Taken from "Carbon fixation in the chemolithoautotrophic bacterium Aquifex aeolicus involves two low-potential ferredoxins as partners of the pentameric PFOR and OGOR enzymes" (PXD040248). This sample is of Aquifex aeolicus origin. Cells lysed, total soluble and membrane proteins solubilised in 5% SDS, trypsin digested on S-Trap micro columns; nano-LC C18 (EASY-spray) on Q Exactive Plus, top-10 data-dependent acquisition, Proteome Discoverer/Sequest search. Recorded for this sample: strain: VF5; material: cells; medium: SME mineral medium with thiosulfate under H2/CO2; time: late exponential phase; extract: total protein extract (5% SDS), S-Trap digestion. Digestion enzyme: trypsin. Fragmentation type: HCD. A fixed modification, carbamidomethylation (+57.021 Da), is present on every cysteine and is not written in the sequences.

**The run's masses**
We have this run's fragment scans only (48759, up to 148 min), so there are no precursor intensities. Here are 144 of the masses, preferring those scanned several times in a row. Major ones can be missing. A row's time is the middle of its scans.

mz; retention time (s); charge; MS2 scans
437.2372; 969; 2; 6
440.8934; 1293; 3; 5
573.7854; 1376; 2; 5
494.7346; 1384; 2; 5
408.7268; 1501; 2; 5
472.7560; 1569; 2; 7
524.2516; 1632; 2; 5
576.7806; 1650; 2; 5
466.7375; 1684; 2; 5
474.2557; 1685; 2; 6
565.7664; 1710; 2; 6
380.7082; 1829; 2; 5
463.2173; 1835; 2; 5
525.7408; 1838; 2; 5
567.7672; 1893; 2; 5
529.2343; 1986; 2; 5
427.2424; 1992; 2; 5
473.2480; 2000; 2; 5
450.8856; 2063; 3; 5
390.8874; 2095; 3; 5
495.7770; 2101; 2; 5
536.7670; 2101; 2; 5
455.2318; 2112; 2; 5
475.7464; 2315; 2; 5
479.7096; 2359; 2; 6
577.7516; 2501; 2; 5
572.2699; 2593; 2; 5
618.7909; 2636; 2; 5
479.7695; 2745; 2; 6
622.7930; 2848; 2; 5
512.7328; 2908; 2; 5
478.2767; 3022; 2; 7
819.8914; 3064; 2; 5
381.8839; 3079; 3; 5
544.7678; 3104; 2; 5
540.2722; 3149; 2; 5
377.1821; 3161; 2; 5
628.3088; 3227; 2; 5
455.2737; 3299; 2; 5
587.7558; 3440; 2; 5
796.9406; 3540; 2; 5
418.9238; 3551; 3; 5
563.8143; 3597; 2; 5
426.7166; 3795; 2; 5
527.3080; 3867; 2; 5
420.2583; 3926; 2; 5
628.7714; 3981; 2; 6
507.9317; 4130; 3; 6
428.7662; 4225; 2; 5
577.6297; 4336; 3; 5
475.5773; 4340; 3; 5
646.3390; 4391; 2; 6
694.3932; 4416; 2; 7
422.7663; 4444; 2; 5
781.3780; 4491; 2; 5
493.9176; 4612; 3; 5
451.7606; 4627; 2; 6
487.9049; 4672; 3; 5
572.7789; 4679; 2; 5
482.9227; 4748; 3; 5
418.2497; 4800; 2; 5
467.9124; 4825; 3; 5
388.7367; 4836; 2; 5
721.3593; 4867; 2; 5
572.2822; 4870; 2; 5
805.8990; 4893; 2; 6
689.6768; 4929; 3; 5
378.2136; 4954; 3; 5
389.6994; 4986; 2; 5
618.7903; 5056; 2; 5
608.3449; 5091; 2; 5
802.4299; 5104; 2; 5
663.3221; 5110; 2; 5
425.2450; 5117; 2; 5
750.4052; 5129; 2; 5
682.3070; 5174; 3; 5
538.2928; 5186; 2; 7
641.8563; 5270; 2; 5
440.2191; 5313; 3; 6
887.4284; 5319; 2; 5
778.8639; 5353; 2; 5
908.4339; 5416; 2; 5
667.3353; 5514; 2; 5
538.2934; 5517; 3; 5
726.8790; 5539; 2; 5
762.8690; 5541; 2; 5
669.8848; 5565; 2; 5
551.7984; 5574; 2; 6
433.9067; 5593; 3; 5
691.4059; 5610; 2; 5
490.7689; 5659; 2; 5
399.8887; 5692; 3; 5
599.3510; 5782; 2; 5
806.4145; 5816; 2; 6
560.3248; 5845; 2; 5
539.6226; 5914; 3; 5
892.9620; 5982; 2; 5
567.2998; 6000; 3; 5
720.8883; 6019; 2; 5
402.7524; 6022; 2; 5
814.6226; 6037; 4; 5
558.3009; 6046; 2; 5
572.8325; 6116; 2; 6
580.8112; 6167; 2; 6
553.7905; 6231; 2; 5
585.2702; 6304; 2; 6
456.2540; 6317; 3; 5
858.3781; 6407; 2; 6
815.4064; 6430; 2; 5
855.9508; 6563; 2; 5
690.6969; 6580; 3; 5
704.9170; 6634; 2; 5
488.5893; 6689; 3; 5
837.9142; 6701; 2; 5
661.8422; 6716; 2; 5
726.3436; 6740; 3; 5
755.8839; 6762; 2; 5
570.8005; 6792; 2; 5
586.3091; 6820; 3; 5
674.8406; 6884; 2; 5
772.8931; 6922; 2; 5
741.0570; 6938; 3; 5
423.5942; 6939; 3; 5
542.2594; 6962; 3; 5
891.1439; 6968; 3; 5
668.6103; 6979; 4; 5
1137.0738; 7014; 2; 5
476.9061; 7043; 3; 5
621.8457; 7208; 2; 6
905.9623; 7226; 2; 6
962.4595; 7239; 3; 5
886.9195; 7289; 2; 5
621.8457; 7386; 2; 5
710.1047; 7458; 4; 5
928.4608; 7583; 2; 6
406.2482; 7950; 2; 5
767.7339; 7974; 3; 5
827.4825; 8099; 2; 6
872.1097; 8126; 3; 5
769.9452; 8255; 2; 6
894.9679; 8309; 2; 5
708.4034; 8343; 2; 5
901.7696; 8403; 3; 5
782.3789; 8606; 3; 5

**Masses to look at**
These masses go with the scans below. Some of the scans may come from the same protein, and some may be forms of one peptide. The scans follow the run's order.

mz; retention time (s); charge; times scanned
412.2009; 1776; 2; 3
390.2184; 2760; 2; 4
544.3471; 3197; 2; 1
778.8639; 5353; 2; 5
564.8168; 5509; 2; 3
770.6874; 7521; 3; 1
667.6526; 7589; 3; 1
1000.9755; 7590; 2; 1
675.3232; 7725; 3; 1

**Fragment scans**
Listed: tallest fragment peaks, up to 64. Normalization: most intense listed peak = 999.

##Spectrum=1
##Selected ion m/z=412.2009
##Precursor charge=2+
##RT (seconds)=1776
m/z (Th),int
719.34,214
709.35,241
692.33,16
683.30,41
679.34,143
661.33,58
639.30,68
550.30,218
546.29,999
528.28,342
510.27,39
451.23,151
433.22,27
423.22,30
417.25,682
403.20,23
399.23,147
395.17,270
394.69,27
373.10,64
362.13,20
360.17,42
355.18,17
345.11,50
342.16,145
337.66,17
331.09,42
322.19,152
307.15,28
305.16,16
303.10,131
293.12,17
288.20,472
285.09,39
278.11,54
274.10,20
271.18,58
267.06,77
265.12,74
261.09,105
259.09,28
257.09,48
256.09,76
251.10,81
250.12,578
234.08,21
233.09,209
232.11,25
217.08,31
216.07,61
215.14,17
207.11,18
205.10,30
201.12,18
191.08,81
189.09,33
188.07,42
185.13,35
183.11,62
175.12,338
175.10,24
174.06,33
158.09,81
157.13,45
Assigned peaks: {"158.09": "y_1-NH3", "175.12": "y_1", "256.09": "b_3-H2O", "274.10": "b_3", "305.16": "y_2-NH3", "322.19": "y_2", "403.20": "precursor-H2O 2+", "433.22": "y_3-H2O", "451.23": "y_3", "550.30": "y_4", "661.33": "y_5-H2O", "679.34": "y_5"}
Candidate: GSEVEFR
Confidence in the match: 99%

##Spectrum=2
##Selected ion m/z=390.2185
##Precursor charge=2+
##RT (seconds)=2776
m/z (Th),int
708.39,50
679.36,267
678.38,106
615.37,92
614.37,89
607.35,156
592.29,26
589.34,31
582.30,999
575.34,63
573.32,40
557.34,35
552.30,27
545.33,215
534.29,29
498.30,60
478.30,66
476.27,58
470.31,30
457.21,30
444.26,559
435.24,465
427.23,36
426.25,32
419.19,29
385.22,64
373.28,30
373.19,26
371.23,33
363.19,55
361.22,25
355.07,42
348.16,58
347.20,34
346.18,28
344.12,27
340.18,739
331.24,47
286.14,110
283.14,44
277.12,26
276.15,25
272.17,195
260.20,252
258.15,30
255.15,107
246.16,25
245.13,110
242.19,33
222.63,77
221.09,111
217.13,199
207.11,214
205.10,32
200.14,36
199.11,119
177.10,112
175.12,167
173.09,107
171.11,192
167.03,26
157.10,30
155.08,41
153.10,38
Assigned peaks: {"155.08": "b_2-H2O", "173.09": "b_2", "242.19": "y_2-H2O", "260.20": "y_2", "331.24": "y_3", "478.30": "y_4", "589.34": "y_5-H2O", "607.35": "y_5", "678.38": "y_6"}
Candidate: TAEFALK
Confidence in the match: 90%

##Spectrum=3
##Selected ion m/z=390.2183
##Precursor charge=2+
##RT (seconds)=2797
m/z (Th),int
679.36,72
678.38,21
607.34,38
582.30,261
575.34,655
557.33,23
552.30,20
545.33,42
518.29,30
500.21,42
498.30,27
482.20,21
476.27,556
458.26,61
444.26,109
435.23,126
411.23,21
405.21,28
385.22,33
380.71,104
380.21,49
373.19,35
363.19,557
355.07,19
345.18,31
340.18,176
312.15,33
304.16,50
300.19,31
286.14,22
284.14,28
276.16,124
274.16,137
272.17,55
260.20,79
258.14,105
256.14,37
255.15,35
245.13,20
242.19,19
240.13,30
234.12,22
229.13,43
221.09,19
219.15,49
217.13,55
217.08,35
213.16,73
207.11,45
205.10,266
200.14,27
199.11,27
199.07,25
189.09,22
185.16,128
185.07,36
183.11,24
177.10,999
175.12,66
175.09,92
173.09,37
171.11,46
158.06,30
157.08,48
The same precursor as scan 2 and at about the same time. Recurring here: scan 2's b_2, y_2, y_5 and y_6.
Assigned peaks: {"173.09": "b_2", "242.19": "y_2-H2O", "260.20": "y_2", "607.34": "y_5", "678.38": "y_6"}
Candidate: TAEFALK
Confidence in the match: 85%

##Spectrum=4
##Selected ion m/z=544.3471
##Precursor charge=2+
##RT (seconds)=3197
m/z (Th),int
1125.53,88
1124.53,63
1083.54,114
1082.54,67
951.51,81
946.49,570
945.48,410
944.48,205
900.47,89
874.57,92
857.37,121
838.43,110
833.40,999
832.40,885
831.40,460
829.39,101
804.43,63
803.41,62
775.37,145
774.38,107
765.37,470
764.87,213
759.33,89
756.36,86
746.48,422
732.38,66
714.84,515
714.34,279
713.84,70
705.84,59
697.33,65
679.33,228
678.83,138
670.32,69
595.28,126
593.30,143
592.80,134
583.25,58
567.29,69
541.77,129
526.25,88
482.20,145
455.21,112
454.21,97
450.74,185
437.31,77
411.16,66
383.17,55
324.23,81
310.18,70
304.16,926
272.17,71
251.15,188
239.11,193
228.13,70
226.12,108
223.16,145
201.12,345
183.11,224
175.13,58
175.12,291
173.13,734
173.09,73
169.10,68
Assigned peaks: {"310.18": "y_2", "746.48": "y_6", "874.57": "y_7"}
Candidate: VNKPILIYK
Confidence in the match: 50%

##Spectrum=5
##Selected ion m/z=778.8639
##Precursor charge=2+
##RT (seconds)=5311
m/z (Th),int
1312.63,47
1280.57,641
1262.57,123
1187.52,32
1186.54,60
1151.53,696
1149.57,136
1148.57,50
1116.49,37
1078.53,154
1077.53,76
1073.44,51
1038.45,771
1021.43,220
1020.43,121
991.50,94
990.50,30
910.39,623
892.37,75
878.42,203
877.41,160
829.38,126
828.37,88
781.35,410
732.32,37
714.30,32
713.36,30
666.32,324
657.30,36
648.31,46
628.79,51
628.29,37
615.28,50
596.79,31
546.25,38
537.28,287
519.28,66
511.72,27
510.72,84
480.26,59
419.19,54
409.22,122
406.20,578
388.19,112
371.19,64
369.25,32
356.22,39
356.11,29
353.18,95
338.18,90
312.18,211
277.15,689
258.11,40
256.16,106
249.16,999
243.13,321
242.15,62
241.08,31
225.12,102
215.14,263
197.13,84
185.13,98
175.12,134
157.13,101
Assigned peaks: {"175.12": "y_1", "242.15": "int. LQ", "249.16": "a_2", "258.11": "int. QE", "277.15": "b_2", "338.18": "y_2", "353.18": "int. ELQ-H2O", "356.22": "int. LEL", "371.19": "int. ELQ", "388.19": "b_3-H2O", "406.20": "b_3", "409.22": "y_3", "480.26": "y_4", "510.72": "y_9-H2O 2+", "519.28": "b_4", "537.28": "y_5", "648.31": "y_6-H2O", "666.32": "y_6", "781.35": "y_7", "892.37": "y_8-H2O", "910.39": "y_8", "1021.43": "y_9-NH3", "1038.45": "y_9", "1151.53": "y_10", "1262.57": "y_11-H2O", "1280.57": "y_11"}
Candidate: YLELQEDEGAAYR
Confidence in the match: 99%
Apparently also in the isolation window: ELYASIVYSTDHR (2+), giving b_2 243.13, y_2 312.18, y_5 615.28, y_7 877.41, y_8 990.50, y_9 1077.53, y_10 1148.57

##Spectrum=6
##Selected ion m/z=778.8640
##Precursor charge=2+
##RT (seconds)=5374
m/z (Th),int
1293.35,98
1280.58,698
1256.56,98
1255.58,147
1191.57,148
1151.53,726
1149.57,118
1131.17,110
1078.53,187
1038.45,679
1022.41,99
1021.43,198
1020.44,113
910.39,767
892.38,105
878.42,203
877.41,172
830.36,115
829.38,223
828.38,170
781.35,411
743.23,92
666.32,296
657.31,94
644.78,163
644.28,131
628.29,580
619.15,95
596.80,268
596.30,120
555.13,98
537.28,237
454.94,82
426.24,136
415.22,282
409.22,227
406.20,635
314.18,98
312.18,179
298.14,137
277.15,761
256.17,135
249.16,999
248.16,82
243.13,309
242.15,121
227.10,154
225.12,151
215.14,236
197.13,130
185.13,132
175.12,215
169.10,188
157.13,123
Same precursor as scan 5. The peaks in common include that scan's y_3, y_5, y_6, y_7, y_8, y_9, y_10 and y_11.
Assigned peaks: {"175.12": "y_1", "215.14": "int. LE-CO", "225.12": "int. LE-H2O", "242.15": "int. LQ", "243.13": "int. LE", "249.16": "a_2", "277.15": "b_2", "406.20": "b_3", "409.22": "y_3", "537.28": "y_5", "666.32": "y_6", "781.35": "y_7", "892.38": "y_8-H2O", "910.39": "y_8", "1020.44": "b_8", "1021.43": "y_9-NH3", "1038.45": "y_9", "1151.53": "y_10", "1280.58": "y_11"}
Candidate: YLELQEDEGAAYR
Confidence in the match: 99%

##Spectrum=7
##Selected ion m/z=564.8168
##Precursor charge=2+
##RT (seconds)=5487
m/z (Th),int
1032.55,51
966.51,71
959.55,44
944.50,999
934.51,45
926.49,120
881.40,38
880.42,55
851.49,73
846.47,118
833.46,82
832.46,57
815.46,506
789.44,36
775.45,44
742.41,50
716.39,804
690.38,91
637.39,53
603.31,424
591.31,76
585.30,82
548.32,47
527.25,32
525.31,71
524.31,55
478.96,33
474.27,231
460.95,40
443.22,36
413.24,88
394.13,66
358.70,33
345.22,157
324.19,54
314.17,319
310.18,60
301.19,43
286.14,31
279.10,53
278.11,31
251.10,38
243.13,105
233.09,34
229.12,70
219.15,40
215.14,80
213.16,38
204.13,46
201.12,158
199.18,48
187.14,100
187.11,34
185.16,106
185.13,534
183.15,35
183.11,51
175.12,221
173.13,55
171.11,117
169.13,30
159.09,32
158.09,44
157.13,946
Assigned peaks: {"157.13": "a_2", "158.09": "y_1-NH3", "171.11": "int. GI", "175.12": "y_1", "185.13": "b_2", "185.16": "int. VL-CO", "201.12": "int. EV-CO", "213.16": "int. VL", "215.14": "int. IE-CO", "229.12": "int. EV", "243.13": "int. IE", "314.17": "b_3", "345.22": "y_3", "358.70": "y_6 2+", "413.24": "b_4", "474.27": "y_4", "585.30": "y_5-H2O", "603.31": "y_5", "716.39": "y_6", "815.46": "y_7", "926.49": "y_8-H2O", "944.50": "y_8"}
Candidate: AIEVLEEGIR
Confidence in the match: 99%

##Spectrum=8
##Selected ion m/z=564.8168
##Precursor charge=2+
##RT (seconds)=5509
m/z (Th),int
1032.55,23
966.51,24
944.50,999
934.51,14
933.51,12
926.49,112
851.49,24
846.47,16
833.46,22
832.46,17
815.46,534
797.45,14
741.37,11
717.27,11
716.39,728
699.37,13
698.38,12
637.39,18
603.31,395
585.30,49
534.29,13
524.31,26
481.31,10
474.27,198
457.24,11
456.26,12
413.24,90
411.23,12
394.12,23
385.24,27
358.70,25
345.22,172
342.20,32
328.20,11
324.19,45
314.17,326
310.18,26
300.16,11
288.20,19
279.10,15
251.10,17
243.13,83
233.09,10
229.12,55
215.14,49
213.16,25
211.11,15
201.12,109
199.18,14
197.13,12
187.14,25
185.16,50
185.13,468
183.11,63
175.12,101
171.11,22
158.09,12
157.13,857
Same precursor as scan 7 and at about the same time. Shared peaks include scan 7's y_1, y_3, y_4, y_5, y_6, y_6 2+, y_7 and y_8.
Assigned peaks: {"157.13": "a_2", "158.09": "y_1-NH3", "171.11": "int. GI", "175.12": "y_1", "185.13": "b_2", "185.16": "int. VL-CO", "201.12": "int. EV-CO", "211.11": "int. EV-H2O", "213.16": "int. VL", "215.14": "int. IE-CO", "229.12": "int. EV", "243.13": "int. IE", "288.20": "y_2", "300.16": "int. EGI", "314.17": "b_3", "324.19": "int. IEV-H2O", "328.20": "y_3-NH3", "342.20": "int. IEV", "345.22": "y_3", "358.70": "y_6 2+", "385.24": "a_4", "413.24": "b_4", "456.26": "y_4-H2O", "457.24": "y_4-NH3", "474.27": "y_4", "585.30": "y_5-H2O", "603.31": "y_5", "698.38": "y_6-H2O", "699.37": "y_6-NH3", "716.39": "y_6", "797.45": "y_7-H2O", "815.46": "y_7", "926.49": "y_8-H2O", "944.50": "y_8"}
Candidate: AIEVLEEGIR
Confidence in the match: 99%

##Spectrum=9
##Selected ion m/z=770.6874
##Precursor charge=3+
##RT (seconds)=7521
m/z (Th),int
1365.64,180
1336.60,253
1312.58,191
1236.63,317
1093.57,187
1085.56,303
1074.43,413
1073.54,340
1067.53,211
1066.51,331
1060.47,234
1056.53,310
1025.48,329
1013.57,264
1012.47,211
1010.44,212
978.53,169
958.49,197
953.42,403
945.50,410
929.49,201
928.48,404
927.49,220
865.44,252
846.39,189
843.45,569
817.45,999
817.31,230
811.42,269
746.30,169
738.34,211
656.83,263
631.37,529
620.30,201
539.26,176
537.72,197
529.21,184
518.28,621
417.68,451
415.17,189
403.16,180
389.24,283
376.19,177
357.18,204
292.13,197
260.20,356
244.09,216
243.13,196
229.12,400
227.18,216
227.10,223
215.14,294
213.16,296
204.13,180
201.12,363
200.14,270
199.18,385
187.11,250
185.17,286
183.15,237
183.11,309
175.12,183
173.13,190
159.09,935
Assigned peaks: {"159.09": "imm. W", "260.20": "y_2", "389.24": "y_3", "403.16": "int. PSM(+15.99)A", "415.17": "b_3", "518.28": "y_4", "529.21": "b_9-NH3 2+", "537.72": "b_9 2+", "631.37": "y_5", "746.30": "b_6", "817.31": "b_7", "817.45": "y_6", "927.49": "y_7-H2O", "928.48": "y_7-NH3", "945.50": "y_7", "1010.44": "b_9-CH4SO", "1056.53": "y_8-NH3", "1074.43": "b_9", "1236.63": "y_9", "1365.64": "y_10"}
Candidate: YNHPSM(+15.99)AQEYQQWIEELK
Confidence in the match: 99%

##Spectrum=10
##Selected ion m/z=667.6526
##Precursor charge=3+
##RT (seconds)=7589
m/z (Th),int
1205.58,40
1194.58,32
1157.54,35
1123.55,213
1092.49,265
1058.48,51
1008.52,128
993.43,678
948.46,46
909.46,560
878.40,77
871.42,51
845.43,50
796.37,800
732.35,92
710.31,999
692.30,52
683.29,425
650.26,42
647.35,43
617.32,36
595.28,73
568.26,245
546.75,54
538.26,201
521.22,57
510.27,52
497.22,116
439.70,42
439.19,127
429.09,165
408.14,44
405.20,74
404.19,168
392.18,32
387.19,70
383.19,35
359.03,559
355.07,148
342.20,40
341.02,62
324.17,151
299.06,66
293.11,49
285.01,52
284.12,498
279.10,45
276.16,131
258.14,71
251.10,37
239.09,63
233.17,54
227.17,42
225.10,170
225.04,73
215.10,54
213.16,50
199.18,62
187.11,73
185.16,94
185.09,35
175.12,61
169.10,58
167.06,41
Assigned peaks: {"169.10": "int. PA", "185.16": "int. VI-CO", "187.11": "int. VD-CO", "199.18": "int. IL-CO", "213.16": "int. VI", "215.10": "int. VD", "225.10": "b_2", "227.17": "int. IL", "251.10": "int. DY-CO", "258.14": "y_2-H2O", "276.16": "y_2", "279.10": "int. DY", "284.12": "int. DPA", "293.11": "int. YE", "324.17": "b_3", "342.20": "int. ILD", "383.19": "int. PADV", "387.19": "y_3-H2O", "392.18": "int. LDY", "404.19": "b_8 2+", "405.20": "y_3", "408.14": "int. DYE", "439.19": "b_4", "439.70": "b_9 2+", "497.22": "b_10 2+", "510.27": "a_5", "521.22": "int. LDYE", "538.26": "b_5", "546.75": "b_11 2+", "568.26": "y_4", "595.28": "b_6", "683.29": "y_5", "692.30": "b_7-H2O", "710.31": "b_7", "732.35": "y_13 2+", "796.37": "y_6", "878.40": "b_9", "909.46": "y_7", "993.43": "b_10", "1008.52": "y_8", "1092.49": "b_11", "1123.55": "y_9", "1194.58": "y_10", "1205.58": "b_12"}
Candidate: SHVDVGDPADVILDYEEK
Confidence in the match: 99%

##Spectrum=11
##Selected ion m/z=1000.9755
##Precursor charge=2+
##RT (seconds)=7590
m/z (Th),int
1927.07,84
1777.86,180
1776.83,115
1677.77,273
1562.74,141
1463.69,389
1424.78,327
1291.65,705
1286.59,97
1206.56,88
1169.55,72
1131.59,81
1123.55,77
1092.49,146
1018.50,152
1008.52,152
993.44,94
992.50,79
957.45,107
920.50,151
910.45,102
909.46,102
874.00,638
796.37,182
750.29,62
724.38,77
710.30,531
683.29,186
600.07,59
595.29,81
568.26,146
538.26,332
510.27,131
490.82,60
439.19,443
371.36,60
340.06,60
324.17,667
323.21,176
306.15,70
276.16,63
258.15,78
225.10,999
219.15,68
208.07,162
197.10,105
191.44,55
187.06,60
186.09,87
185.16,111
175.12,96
The same neutral mass as scan 10, at another charge and at about the same time. Recurring here: that scan's b_11, y_2, y_4, y_5, y_6, y_7, y_8 and y_9.
Assigned peaks: {"197.10": "a_2", "225.10": "b_2", "258.15": "y_2-H2O", "276.16": "y_2", "306.15": "b_3-H2O", "324.17": "b_3", "439.19": "b_4", "510.27": "a_5", "538.26": "b_5", "568.26": "y_4", "595.29": "b_6", "683.29": "y_5", "710.30": "b_7", "796.37": "y_6", "909.46": "y_7", "957.45": "y_17 2+", "993.44": "b_10", "1008.52": "y_8", "1092.49": "b_11", "1123.55": "y_9", "1291.65": "y_11", "1463.69": "y_13", "1562.74": "y_14", "1677.77": "y_15", "1776.83": "y_16"}
Candidate: SHVDVGDPADVILDYEEK
Confidence in the match: 99%

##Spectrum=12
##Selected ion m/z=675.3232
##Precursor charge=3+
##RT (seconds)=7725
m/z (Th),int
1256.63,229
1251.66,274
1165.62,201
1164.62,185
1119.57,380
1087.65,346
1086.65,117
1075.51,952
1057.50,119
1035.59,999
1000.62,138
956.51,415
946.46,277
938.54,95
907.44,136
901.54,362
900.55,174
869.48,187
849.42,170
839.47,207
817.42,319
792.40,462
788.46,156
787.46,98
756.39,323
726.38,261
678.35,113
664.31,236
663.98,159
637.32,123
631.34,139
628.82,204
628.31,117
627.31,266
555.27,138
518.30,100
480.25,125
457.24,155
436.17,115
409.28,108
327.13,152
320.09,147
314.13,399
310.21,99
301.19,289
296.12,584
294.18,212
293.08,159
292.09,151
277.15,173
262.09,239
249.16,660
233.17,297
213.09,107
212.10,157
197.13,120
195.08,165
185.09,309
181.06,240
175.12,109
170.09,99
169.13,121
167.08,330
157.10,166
Assigned peaks: {"195.08": "b_2-NH3", "212.10": "b_2", "277.15": "y_2-NH3", "294.18": "y_2", "327.13": "b_3", "457.24": "y_3", "628.82": "y_10 2+", "637.32": "y_16 3+", "678.35": "y_11 2+", "756.39": "y_6", "792.40": "y_13 2+", "849.42": "y_14 2+", "869.48": "y_7", "946.46": "y_16-H2O 2+", "956.51": "y_8", "1119.57": "y_9", "1256.63": "y_10"}
Candidate: NPDNPMVHYSLGLEYFK
Confidence in the match: 99%

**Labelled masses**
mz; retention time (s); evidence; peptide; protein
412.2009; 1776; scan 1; GSEVEFR; UspA domain-containing protein (O67022)
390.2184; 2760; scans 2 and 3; TAEFALK; UspA domain-containing protein (O67022)
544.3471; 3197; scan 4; VNKPILIYK (uncertain); UspA domain-containing protein (O67022), if the peptide is right
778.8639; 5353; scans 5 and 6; YLELQEDEGAAYR; Uncharacterized protein (O67408)
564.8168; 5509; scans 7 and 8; AIEVLEEGIR; Uncharacterized protein (O67408)
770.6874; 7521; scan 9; YNHPSM(+15.99)AQEYQQWIEELK; Uncharacterized protein (O67408)
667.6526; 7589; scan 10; SHVDVGDPADVILDYEEK; UspA domain-containing protein (O67022)
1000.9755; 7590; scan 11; SHVDVGDPADVILDYEEK; UspA domain-containing protein (O67022)
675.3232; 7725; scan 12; NPDNPMVHYSLGLEYFK; Uncharacterized protein (O67408)

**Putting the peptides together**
- Scans 1, 2, 3, 10 and 11: 3 peptides of UspA domain-containing protein (aq_855, O67022). These scans cover residues 91-108, 149-155 and 171-177 of its 297 residues. Scan 4 may belong here too.
- Scans 5, 6, 7, 8, 9 and 12: 4 peptides of Uncharacterized protein (aq_1409, O67408). These scans cover residues 39-55, 69-81, 96-105 and 110-127 of its 131 residues.